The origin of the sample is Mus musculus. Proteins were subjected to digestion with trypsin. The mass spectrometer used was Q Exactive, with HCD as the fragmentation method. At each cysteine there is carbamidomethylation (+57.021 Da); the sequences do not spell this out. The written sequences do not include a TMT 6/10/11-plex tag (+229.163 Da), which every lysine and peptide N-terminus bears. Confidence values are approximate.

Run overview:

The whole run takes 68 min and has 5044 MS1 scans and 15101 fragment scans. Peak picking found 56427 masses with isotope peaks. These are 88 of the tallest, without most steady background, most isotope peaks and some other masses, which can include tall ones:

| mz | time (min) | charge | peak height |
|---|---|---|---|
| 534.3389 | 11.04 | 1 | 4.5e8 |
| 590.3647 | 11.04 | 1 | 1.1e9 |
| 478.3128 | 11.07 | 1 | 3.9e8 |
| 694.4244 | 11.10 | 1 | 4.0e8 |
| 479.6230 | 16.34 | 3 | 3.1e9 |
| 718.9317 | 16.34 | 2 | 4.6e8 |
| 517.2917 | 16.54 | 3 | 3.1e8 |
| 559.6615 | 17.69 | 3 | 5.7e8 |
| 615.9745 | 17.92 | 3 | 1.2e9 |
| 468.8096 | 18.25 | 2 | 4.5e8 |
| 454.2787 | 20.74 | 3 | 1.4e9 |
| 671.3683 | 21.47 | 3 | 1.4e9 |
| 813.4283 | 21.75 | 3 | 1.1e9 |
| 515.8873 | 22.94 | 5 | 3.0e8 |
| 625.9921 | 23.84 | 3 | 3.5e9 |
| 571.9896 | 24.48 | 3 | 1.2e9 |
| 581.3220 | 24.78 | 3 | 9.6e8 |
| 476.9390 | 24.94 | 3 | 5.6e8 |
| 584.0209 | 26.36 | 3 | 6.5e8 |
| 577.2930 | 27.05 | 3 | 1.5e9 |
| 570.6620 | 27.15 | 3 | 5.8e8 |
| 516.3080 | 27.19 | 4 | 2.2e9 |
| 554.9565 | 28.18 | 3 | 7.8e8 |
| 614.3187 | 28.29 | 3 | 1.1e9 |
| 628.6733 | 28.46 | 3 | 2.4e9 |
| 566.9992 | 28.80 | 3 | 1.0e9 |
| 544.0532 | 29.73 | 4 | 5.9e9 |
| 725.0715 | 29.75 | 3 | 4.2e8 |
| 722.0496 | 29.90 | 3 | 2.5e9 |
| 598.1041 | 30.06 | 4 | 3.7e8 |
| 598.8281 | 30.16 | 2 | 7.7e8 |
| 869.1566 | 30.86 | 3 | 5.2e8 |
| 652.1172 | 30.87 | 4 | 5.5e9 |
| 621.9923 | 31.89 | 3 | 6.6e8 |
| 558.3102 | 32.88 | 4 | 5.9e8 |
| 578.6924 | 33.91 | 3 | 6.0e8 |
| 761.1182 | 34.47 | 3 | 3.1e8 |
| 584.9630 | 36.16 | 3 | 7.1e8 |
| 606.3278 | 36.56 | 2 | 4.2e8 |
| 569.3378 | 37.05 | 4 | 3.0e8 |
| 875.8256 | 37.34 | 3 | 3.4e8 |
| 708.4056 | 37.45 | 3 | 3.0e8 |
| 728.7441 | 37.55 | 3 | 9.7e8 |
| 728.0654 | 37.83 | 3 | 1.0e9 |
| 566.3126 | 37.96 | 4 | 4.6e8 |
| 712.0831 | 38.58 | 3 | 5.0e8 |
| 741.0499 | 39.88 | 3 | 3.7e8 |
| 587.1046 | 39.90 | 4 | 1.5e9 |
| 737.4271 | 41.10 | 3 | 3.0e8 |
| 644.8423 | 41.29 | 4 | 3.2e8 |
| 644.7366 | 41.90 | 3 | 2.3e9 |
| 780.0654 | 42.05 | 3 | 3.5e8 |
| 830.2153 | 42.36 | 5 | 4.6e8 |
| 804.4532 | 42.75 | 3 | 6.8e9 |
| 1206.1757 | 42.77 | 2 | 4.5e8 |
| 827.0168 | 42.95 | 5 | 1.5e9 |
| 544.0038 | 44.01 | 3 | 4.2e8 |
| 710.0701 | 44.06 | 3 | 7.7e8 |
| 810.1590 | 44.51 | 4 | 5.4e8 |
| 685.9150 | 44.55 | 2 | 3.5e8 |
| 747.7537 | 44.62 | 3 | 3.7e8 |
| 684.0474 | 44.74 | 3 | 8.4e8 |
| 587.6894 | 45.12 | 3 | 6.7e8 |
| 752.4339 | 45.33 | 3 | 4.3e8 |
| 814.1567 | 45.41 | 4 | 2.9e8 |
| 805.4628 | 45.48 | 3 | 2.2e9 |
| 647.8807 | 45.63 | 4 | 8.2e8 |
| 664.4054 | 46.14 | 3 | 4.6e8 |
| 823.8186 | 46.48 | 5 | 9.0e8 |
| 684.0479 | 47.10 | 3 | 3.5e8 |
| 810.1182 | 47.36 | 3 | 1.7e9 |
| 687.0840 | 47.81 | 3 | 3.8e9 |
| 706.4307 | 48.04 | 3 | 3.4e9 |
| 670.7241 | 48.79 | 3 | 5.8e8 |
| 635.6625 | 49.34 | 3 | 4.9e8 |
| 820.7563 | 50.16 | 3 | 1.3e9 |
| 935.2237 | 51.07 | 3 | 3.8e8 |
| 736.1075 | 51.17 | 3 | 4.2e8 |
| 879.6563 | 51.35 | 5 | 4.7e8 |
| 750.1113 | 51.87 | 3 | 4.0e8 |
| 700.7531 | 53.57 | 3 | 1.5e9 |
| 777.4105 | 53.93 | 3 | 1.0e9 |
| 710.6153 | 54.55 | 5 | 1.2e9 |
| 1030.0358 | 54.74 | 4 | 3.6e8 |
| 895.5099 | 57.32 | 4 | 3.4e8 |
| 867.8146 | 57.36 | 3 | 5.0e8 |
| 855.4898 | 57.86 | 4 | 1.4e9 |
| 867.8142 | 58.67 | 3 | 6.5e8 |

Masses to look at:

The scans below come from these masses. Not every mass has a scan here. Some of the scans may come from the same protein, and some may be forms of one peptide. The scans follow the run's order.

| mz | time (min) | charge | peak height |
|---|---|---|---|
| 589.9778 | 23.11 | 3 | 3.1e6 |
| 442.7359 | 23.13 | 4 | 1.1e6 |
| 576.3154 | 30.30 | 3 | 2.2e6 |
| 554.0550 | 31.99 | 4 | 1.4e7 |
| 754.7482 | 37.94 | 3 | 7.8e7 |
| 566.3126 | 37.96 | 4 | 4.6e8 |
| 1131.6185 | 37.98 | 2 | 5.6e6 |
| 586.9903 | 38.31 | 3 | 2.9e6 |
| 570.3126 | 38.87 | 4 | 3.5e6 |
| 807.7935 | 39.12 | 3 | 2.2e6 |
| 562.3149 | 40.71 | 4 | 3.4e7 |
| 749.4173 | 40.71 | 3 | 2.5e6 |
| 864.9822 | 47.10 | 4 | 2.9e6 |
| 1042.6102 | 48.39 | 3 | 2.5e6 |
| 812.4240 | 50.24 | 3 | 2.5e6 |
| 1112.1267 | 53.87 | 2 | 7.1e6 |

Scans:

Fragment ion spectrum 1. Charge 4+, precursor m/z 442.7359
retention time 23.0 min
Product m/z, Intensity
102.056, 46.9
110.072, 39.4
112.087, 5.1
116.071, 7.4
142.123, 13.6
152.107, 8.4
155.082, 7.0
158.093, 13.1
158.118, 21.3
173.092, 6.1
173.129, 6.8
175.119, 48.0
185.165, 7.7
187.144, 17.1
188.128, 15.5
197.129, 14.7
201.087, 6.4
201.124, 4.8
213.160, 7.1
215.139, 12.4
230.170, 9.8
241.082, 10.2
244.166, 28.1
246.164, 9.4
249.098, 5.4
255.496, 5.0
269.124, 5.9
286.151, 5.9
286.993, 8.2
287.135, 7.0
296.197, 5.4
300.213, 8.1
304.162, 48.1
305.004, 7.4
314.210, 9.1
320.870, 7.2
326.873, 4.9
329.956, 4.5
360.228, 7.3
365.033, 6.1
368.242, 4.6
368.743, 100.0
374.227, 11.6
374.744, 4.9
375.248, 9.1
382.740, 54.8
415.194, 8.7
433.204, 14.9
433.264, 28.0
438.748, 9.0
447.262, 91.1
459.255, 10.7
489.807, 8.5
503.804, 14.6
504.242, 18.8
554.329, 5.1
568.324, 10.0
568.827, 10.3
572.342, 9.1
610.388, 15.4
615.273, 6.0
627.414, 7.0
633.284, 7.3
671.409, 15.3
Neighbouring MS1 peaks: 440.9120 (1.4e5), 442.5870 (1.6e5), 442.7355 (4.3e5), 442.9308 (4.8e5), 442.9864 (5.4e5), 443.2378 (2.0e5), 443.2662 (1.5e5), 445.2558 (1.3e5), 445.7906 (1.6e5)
Peak identities: 175.12 is y1 | 304.16 is y2 | 433.20 is y3 | 504.24 is y4 | 633.28 is y5 | 627.41 is b3 | 314.21 is b3(2+) | 382.74 is b4(2+) | 255.50 is b4(3+) | 447.26 is b5(2+) | 503.80 is b6(2+) | 568.32 is b7(2+) | 158.09 is y1-17 | 286.15 is y2-18 | 287.14 is y2-17 | 415.19 is y3-18 | 615.27 is y5-18 | 610.39 is b3-17 | 374.23 is b4-17(2+) | 438.75 is b5-17(2+) | 173.09 is internal EA-28 | 201.09 is internal EA | 102.06 is imm(E) | 110.07 is imm(H) | 112.09 is imm(R-17) | 230.17 is whole tag | 568.83 is b7(2+) M+1
Putative peptide: R(me)VQHELEEAEER, very likely, 85%
Source protein: a variant or close relative of Myosin-4 (Myh4, Q5SX39)

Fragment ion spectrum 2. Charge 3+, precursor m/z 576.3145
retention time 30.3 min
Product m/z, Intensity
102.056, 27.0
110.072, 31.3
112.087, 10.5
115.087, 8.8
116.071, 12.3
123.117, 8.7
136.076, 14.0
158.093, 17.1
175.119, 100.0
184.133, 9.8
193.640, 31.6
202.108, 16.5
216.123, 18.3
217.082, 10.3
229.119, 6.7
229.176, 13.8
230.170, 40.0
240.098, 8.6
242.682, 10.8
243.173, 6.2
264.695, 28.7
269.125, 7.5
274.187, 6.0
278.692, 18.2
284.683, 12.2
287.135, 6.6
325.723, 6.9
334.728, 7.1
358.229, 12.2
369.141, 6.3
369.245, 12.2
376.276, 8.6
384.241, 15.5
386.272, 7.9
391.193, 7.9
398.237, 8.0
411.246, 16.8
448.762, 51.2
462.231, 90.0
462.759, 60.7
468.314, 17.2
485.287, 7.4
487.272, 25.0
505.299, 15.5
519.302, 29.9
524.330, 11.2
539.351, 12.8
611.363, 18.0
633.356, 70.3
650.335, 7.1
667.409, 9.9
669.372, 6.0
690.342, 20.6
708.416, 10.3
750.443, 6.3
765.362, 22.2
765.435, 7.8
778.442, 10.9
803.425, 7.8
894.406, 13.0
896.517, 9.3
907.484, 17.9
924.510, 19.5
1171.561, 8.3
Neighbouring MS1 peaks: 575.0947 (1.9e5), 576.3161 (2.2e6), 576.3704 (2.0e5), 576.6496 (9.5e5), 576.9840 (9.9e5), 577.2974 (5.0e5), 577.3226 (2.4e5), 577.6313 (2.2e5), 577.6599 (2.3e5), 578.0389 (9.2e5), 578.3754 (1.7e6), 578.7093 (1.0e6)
Peak identities: 175.12 is y1 | 391.19 is y3 | 462.23 is y4 | 690.34 is y6 | 803.43 is y7 | 1171.56 is y10 | 386.27 is b1 | 193.64 is b1(2+) | 243.17 is b2(2+) | 278.69 is b3(2+) | 667.41 is b4 | 398.24 is b5(2+) | 924.51 is b6 | 462.76 is b6(2+) | 519.30 is b7(2+) | 633.36 is b9(2+) | 158.09 is y1-17 | 287.14 is y2-17 | 468.31 is b2-17 | 539.35 is b3-17 | 778.44 is b5-17 | 907.48 is b6-17 | 896.52 is a6 | 217.08 is internal SE | 229.12 is internal LD | 240.10 is internal E(-h2o)Q | 369.14 is internal E(-h2o)QE | 102.06 is imm(E) | 112.09 is imm(R-17) | 230.17 is whole tag
Putative peptide: RVAE(-h2o)QELLDASER, very likely, 90%
Source protein: Myosin-4 (Myh4, Q5SX39)

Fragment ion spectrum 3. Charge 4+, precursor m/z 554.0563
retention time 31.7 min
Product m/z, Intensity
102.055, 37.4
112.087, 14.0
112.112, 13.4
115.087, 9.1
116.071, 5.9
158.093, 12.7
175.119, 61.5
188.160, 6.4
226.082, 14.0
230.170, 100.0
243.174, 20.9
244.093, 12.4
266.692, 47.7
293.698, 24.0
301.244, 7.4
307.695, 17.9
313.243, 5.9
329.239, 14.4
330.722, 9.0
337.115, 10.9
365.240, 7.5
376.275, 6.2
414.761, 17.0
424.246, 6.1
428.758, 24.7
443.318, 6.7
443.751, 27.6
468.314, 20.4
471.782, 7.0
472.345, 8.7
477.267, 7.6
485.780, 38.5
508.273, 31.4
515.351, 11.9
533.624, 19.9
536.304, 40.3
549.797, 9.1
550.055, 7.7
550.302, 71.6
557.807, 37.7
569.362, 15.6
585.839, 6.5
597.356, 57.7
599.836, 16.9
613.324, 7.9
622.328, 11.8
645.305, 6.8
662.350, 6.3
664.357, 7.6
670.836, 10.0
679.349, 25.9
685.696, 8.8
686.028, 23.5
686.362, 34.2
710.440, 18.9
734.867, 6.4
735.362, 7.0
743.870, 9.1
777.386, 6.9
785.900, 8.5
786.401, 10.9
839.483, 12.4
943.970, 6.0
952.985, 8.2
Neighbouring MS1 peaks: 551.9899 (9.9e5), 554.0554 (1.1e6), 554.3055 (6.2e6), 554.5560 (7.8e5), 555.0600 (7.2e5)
Peak identities: 175.12 is y1 | 266.69 is y2(2+) | 330.72 is y3(2+) | 443.75 is y5(2+) | 508.27 is y6(2+) | 557.81 is y7(2+) | 622.33 is y8(2+) | 679.35 is y9(2+) | 743.87 is y10(2+) | 329.24 is b1 | 243.17 is b2(2+) | 307.70 is b3(2+) | 428.76 is b5(2+) | 485.78 is b6(2+) | 550.30 is b7(2+) | 599.84 is b8(2+) | 664.36 is b9(2+) | 777.39 is b11(2+) | 158.09 is y1-17 | 515.35 is y2-17 | 613.32 is y8-18(2+) | 670.84 is y9-17(2+) | 734.87 is y10-18(2+) | 735.36 is y10-17(2+) | 468.31 is b2-17 | 597.36 is b3-17 | 710.44 is b4-17 | 839.48 is b5-17 | 477.27 is b6-17(2+) | 301.24 is a1 | 549.80 is precursor-17(4+) | 226.08 is internal EN-18 | 244.09 is internal EN | 102.06 is imm(E) | 112.09 is imm(R-17) | 230.17 is whole tag
Putative peptide: VRELENEVEN(-nh3)EQKR, likely, 65%; or VRELENEVENEQ(-nh3)KR, long shot, 5%
Source protein: Myosin-4 (Myh4, Q5SX39), if the peptide is right

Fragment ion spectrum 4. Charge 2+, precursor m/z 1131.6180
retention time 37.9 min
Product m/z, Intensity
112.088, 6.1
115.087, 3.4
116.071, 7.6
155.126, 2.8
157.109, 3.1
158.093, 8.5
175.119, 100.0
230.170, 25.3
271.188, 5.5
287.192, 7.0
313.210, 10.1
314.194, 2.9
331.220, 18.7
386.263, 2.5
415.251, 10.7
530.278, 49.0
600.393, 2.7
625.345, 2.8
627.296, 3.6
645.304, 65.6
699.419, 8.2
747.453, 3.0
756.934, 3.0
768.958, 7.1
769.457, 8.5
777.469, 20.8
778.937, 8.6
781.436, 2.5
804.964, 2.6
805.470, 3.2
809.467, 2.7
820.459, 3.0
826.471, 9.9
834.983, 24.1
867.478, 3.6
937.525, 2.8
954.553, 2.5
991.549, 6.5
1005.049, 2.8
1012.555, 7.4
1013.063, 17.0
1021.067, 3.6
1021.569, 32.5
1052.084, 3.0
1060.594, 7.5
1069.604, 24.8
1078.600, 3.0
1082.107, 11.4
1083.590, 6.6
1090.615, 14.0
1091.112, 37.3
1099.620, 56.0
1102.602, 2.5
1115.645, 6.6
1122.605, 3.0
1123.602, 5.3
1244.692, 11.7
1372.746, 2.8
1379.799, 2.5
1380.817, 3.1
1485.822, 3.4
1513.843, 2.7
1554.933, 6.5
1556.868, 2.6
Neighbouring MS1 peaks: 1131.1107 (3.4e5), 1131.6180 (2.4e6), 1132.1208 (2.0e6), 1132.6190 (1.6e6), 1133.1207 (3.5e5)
Peak identities: 175.12 is y1 | 331.22 is y2 | 809.47 is y11(2+) | 287.19 is b1 | 415.25 is b2 | 530.28 is b3 | 645.30 is b4 | 1115.65 is b6 | 1244.69 is b7 | 1372.75 is b8 | 1485.82 is b9 | 1556.87 is b10 | 778.94 is b10(2+) | 157.11 is y1-18 | 158.09 is y1-17 | 313.21 is y2-18 | 314.19 is y2-17 | 954.55 is y8-64 | 1083.59 is y9-64 | 777.47 is y11-64(2+) | 627.30 is b4-18 | 1099.62 is precursor-64(2+) | 1122.61 is precursor-18(2+) | 600.39 is internal LKE | 112.09 is imm(R-17) | 230.17 is whole tag
Putative peptide: GQDDLKEQLAM(ox)VERR, near certain, 99%
Source protein: Myosin-4 (Myh4, Q5SX39)

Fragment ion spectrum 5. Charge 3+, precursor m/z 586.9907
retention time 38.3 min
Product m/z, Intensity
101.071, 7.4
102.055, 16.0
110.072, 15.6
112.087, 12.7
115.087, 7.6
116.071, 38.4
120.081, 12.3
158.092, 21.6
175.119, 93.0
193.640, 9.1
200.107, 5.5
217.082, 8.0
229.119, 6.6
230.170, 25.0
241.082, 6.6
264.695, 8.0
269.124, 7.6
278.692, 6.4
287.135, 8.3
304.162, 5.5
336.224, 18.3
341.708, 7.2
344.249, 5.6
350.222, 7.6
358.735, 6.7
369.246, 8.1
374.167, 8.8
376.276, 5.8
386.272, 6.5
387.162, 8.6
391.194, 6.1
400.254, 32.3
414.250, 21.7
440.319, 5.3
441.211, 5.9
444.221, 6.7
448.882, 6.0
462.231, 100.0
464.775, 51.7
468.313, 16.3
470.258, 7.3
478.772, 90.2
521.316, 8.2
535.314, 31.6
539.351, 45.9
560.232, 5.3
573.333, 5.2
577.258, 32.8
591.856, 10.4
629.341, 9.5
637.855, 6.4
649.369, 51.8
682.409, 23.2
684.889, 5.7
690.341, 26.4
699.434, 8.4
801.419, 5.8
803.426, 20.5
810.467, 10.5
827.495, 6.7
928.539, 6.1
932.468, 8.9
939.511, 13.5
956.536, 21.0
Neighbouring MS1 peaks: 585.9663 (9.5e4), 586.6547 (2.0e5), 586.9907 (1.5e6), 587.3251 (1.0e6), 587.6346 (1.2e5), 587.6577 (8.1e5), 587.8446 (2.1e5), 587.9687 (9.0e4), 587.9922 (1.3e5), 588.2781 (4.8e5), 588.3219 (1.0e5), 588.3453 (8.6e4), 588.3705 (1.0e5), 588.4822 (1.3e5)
Relative to scan 2, the neutral mass is about 32.03 Da heavier. Shared peaks include scan 2's b1, b1(2+), b3(2+), y1, y3, y4, y6 and y7. Moved by the same mass, divided by the ion's charge: that scan's b4 to 699.43, b5(2+) to 414.25, b6 to 956.54, b6(2+) to 478.77, b7(2+) to 535.31.
Peak identities: 175.12 is y1 | 304.16 is y2 | 391.19 is y3 | 462.23 is y4 | 577.26 is y5 | 690.34 is y6 | 803.43 is y7 | 932.47 is y8 | 386.27 is b1 | 193.64 is b1(2+) | 278.69 is b3(2+) | 699.43 is b4 | 350.22 is b4(2+) | 827.50 is b5 | 414.25 is b5(2+) | 956.54 is b6 | 478.77 is b6(2+) | 535.31 is b7(2+) | 591.86 is b8(2+) | 649.37 is b9(2+) | 684.89 is b10(2+) | 158.09 is y1-17 | 287.14 is y2-17 | 374.17 is y3-17 | 444.22 is y4-18 | 560.23 is y5-17 | 468.31 is b2-17 | 539.35 is b3-17 | 682.41 is b4-17 | 341.71 is b4-17(2+) | 810.47 is b5-17 | 939.51 is b6-17 | 470.26 is b6-17(2+) | 928.54 is a6 | 217.08 is internal SE | 229.12 is internal LD | 101.07 is imm(Q) | 102.06 is imm(E) | 112.09 is imm(R-17) | 230.17 is whole tag
Putative peptide: RVAE(me)QELLDASER, very likely, 90%
Source protein: Myosin-4 (Myh4, Q5SX39)

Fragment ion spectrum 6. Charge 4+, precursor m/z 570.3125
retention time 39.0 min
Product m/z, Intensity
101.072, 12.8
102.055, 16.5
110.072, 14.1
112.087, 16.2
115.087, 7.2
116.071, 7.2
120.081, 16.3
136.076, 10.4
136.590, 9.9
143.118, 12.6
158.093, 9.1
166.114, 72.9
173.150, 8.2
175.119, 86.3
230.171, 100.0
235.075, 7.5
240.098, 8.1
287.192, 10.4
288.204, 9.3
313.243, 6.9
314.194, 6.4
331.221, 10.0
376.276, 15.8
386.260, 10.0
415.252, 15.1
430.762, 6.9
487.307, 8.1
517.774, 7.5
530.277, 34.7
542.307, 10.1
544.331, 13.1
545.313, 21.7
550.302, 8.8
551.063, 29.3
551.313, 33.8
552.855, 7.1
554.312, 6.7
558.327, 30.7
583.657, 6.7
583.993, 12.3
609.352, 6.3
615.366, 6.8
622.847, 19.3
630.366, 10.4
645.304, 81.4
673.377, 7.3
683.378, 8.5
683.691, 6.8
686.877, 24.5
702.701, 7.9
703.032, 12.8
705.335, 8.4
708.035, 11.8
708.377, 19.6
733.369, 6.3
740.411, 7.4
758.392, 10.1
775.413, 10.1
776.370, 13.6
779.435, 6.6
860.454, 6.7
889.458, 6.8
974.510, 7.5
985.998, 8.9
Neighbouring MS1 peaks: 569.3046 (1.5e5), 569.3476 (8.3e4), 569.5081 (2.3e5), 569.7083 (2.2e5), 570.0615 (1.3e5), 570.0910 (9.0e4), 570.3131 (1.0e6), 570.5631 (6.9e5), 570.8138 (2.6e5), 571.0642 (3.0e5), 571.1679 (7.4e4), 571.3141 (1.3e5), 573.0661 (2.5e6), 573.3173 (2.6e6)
Against scan 4, the neutral mass is about 16.00 Da heavier. The peaks in common include that scan's b1, b2, b3, b4, y1 and y2.
Peak identities: 175.12 is y1 | 331.22 is y2 | 166.11 is y2(2+) | 517.77 is y8(2+) | 545.31 is y11(3+) | 583.66 is y12(3+) | 287.19 is b1 | 415.25 is b2 | 530.28 is b3 | 645.30 is b4 | 758.39 is b5 | 558.33 is b6(2+) | 622.85 is b7(2+) | 686.88 is b8(2+) | 860.45 is b11(2+) | 974.51 is b13(2+) | 158.09 is y1-17 | 314.19 is y2-17 | 542.31 is y4-17 | 705.34 is y5-17 | 776.37 is y6-17 | 889.46 is y7-17 | 235.08 is internal AM(diox) | 487.31 is internal KE | 615.37 is internal KEQ | 101.07 is imm(Q) | 102.06 is imm(E) | 112.09 is imm(R-17) | 230.17 is whole tag | 583.99 is y12(3+) M+1
Putative peptide: GQDDLKEQLAM(diox)VERR, very likely, 90%
Source protein: Myosin-4 (Myh4, Q5SX39)

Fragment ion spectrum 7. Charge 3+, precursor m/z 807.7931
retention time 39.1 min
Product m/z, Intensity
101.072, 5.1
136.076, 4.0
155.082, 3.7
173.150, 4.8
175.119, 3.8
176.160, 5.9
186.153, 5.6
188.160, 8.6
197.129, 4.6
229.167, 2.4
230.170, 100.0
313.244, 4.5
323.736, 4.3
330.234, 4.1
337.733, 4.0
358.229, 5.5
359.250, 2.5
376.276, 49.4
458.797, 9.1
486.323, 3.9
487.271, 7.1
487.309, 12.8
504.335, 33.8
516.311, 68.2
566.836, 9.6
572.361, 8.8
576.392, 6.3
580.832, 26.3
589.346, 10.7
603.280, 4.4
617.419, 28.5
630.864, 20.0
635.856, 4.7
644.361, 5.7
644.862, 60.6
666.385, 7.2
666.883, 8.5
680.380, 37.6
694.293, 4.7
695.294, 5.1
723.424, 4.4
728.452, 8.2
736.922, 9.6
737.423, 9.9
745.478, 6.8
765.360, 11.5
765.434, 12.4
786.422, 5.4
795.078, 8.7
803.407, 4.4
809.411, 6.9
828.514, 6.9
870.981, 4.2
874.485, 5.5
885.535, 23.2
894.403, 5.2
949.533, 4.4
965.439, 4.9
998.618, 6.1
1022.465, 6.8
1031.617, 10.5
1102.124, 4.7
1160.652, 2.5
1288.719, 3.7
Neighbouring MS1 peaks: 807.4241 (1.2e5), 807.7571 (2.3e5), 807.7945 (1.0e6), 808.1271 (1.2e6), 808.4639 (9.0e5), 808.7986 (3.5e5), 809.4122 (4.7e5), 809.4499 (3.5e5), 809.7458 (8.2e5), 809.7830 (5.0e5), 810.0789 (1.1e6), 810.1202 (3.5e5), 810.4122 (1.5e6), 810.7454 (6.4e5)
Peak identities: 376.28 is y1 | 504.34 is y2 | 617.42 is y3 | 745.48 is y4 | 949.53 is y6 | 337.73 is b2(2+) | 458.80 is b4(2+) | 1031.62 is b5 | 516.31 is b5(2+) | 1160.65 is b6 | 580.83 is b6(2+) | 1288.72 is b7 | 644.86 is b7(2+) | 680.38 is b8(2+) | 736.92 is b9(2+) | 765.43 is b10(2+) | 359.25 is y1-17 | 486.32 is y2-18 | 487.31 is y2-17 | 728.45 is y4-17 | 828.51 is y5-64 | 885.54 is y6-64 | 998.62 is y7-64 | 809.41 is y12-17(2+) | 635.86 is b7-18(2+) | 101.07 is imm(Q) | 230.17 is whole tag | 737.42 is b9(2+) M+1
Putative peptide: SKIEDEQALGM(ox)QLQK, near certain, 99%
Source protein: Myosin-4 (Myh4, Q5SX39) (or a close relative)

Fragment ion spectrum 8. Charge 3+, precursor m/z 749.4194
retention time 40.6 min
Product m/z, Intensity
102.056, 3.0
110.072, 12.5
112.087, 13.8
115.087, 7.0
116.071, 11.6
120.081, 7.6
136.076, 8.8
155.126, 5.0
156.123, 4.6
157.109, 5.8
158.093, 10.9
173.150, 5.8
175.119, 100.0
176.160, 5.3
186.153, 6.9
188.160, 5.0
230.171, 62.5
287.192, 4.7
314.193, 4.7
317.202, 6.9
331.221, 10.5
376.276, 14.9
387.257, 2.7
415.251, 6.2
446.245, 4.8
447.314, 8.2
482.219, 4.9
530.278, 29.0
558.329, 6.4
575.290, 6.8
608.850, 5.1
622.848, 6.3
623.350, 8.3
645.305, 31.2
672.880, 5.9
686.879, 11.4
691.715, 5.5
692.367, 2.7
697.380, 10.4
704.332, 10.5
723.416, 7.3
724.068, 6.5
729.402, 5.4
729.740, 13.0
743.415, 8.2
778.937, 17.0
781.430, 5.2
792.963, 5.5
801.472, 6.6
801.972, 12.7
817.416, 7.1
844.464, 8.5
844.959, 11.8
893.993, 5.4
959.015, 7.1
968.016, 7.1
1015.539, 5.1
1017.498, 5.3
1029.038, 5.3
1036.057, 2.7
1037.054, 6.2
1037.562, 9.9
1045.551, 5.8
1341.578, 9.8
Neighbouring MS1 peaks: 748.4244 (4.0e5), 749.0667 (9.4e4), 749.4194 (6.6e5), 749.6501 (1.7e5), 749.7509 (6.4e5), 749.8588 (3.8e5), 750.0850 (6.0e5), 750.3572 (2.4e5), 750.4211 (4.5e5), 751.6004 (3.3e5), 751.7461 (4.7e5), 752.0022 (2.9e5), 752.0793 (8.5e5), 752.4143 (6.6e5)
Relative to scan 4, the neutral mass is about 15.99 Da lighter. Shared peaks include scan 4's b1, b2, b3, b4, b10(2+), y1 and y2. Shifted by that mass, divided by the ion's charge: that scan's y11(2+) to 801.47.
Peak identities: 175.12 is y1 | 331.22 is y2 | 801.47 is y11(2+) | 287.19 is b1 | 415.25 is b2 | 530.28 is b3 | 645.31 is b4 | 558.33 is b6(2+) | 622.85 is b7(2+) | 686.88 is b8(2+) | 743.42 is b9(2+) | 778.94 is b10(2+) | 844.46 is b11(2+) | 893.99 is b12(2+) | 157.11 is y1-18 | 158.09 is y1-17 | 314.19 is y2-17 | 792.96 is y11-17(2+) | 387.26 is a2 | 102.06 is imm(E) | 112.09 is imm(R-17) | 230.17 is whole tag | 623.35 is b7(2+) M+1 | 801.97 is y11(2+) M+1 | 844.96 is b11(2+) M+1
Putative peptide: GQDDLKEQLAMVERR, near certain, 99%
Source protein: Myosin-4 (Myh4, Q5SX39)

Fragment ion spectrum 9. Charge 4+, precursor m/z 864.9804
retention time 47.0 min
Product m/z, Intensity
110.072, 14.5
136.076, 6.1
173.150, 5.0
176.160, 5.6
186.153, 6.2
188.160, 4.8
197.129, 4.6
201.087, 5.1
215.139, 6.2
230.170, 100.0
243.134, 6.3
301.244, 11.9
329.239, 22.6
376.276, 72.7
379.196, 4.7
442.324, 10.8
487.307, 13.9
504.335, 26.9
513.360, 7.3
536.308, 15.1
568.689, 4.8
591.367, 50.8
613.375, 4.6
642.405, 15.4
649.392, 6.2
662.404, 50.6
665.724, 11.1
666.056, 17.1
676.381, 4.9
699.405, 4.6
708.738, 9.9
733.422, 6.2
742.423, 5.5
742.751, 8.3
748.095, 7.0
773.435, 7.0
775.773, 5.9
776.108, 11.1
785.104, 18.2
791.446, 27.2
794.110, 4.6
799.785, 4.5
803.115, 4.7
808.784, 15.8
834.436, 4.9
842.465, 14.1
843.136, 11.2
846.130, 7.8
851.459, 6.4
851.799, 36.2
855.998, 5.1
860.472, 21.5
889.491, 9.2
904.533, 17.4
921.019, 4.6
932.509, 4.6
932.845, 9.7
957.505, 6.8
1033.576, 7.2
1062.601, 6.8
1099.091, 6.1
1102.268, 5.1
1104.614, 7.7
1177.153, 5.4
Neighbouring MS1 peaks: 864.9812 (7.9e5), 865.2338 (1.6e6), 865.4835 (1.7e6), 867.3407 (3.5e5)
Peak identities: 376.28 is y1 | 504.34 is y2 | 591.37 is y3 | 662.40 is y4 | 791.45 is y5 | 904.53 is y6 | 1033.58 is y7 | 1104.61 is y8 | 329.24 is b1 | 442.32 is b2 | 513.36 is b3 | 642.41 is b4 | 860.47 is b5 | 665.72 is b10(3+) | 1062.60 is b11(2+) | 708.74 is b11(3+) | 742.42 is b12(3+) | 1177.15 is b13(2+) | 785.10 is b13(3+) | 808.78 is b14(3+) | 851.80 is b15(3+) | 889.49 is b16(3+) | 932.51 is b17(3+) | 487.31 is y2-17 | 773.44 is y5-18 | 842.47 is b5-18 | 301.24 is a1 | 201.09 is internal AE | 215.14 is internal EL-28 | 243.13 is internal EL | 649.39 is internal QKY | 136.08 is imm(Y) | 230.17 is whole tag | 666.06 is b10(3+) M+1 | 742.75 is b12(3+) M+1 | 932.85 is b17(3+) M+1
Putative peptide: VLAEW(diox)KQKYEETQAELEASQK, very likely, 90%
Source protein: Myosin-4 (Myh4, Q5SX39)

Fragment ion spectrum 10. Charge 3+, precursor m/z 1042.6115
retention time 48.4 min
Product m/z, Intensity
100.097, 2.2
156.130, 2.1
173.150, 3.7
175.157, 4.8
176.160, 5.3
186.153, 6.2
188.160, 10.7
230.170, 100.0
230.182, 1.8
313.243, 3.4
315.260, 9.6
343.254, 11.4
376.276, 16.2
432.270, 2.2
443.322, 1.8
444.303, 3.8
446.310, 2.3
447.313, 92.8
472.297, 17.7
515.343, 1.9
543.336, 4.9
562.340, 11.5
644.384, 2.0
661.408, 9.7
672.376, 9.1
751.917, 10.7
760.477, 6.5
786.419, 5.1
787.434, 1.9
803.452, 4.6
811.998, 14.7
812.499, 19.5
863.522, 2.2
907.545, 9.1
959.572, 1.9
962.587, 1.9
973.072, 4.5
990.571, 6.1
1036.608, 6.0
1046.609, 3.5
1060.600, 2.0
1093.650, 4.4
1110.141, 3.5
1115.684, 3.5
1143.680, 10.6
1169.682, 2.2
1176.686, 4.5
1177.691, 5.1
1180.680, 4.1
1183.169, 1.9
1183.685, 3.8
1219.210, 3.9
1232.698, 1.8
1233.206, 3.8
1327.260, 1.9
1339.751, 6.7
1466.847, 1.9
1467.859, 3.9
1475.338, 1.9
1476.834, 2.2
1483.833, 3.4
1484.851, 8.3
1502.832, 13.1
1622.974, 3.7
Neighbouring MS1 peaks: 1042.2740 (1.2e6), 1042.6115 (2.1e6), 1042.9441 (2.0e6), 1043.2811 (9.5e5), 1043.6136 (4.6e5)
Peak identities: 376.28 is y1 | 447.31 is y2 | 562.34 is y3 | 661.41 is y4 | 760.48 is y5 | 907.55 is y6 | 1093.65 is y8 | 1180.68 is y9 | 343.25 is b1 | 472.30 is b2 | 543.34 is b3 | 1060.60 is b13(2+) | 1110.14 is b14(2+) | 1233.21 is b16(2+) | 644.38 is y4-17 | 1219.21 is y16-18(2+) | 315.26 is a1 | 444.30 is a2 | 515.34 is a3 | 1036.61 is precursor-18(3+) | 230.17 is whole tag
Putative peptide: IEAQNKP(ox)FDAKSSVFVVDAK, likely, 65%
Source protein: Myosin-4 (Myh4, Q5SX39) (or a close relative), if the peptide is right

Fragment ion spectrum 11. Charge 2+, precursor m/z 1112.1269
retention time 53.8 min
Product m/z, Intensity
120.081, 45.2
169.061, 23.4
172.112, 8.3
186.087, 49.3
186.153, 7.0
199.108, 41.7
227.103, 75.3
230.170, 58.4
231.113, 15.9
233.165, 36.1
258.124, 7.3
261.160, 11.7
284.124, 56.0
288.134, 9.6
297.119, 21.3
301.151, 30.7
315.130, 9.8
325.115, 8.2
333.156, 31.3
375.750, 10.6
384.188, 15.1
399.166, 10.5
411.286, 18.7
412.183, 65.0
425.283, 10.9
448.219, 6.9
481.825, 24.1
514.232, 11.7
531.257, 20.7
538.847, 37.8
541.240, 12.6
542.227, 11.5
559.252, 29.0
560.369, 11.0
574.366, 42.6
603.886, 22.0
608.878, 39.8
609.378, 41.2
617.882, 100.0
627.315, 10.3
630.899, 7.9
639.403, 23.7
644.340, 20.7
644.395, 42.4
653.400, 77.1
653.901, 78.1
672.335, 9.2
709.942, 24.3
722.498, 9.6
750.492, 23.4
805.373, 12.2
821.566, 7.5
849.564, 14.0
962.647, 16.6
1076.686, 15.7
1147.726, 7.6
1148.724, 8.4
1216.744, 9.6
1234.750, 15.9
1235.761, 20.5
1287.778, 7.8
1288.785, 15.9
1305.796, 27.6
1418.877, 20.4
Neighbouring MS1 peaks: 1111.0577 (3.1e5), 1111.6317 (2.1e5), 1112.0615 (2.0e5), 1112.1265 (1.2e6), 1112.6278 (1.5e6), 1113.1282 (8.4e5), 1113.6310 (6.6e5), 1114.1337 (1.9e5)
Peak identities: 805.37 is y7 | 750.49 is b2 | 849.56 is b3 | 962.65 is b4 | 1076.69 is b5 | 1147.73 is b6 | 1234.75 is b7 | 1305.80 is b8 | 653.40 is b8(2+) | 1418.88 is b9 | 709.94 is b9(2+) | 1216.74 is b7-18 | 1287.78 is b8-18 | 644.40 is b8-18(2+) | 722.50 is a2 | 821.57 is a3 | 284.12 is internal PEG | 297.12 is internal EGQ-18 | 315.13 is internal EGQ | 333.16 is internal GQF | 412.18 is internal PEGQ | 559.25 is internal PEGQF | 672.34 is internal PEGQFI | 120.08 is imm(F) | 230.17 is whole tag | 653.90 is b8(2+) M+1 | 1148.72 is b6 M+1 | 1235.76 is b7 M+1
Putative peptide: YKVLNASAIPEGQFID, near certain, 99%
Source protein: Myosin-4 (Myh4, Q5SX39) (or a close relative)

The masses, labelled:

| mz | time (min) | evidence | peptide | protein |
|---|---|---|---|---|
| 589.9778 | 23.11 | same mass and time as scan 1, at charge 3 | R(me)VQHELEEAEER | a variant or close relative of Myh4 |
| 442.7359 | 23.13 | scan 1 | R(me)VQHELEEAEER | a variant or close relative of Myh4 |
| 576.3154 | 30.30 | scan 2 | RVAE(-h2o)QELLDASER | Myh4 |
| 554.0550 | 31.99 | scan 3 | VRELENEVEN(-nh3)EQKR (uncertain) | Myh4, if the peptide is right |
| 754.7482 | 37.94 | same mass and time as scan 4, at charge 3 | GQDDLKEQLAM(ox)VERR | Myh4 |
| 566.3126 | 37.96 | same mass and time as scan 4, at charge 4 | GQDDLKEQLAM(ox)VERR | Myh4 |
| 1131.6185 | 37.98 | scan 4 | GQDDLKEQLAM(ox)VERR | Myh4 |
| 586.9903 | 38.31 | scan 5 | RVAE(me)QELLDASER | Myh4 |
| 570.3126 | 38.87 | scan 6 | GQDDLKEQLAM(diox)VERR | Myh4 |
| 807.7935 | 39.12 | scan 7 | SKIEDEQALGM(ox)QLQK | Myh4 (or a close relative) |
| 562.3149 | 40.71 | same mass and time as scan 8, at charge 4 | GQDDLKEQLAMVERR | Myh4 |
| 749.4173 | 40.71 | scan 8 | GQDDLKEQLAMVERR | Myh4 |
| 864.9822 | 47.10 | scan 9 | VLAEW(diox)KQKYEETQAELEASQK | Myh4 |
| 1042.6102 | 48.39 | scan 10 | IEAQNKP(ox)FDAKSSVFVVDAK (uncertain) | Myh4 (or a close relative), if the peptide is right |
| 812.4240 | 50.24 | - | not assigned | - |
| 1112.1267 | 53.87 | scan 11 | YKVLNASAIPEGQFID | Myh4 (or a close relative) |

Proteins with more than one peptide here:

- Scans 1, 2, 4, 5, 6, 7, 8, 9 and 11: 6 peptides of Myosin-4 (Myh4, Q5SX39) or of its close relatives. Scans 3 and 10 may belong here too.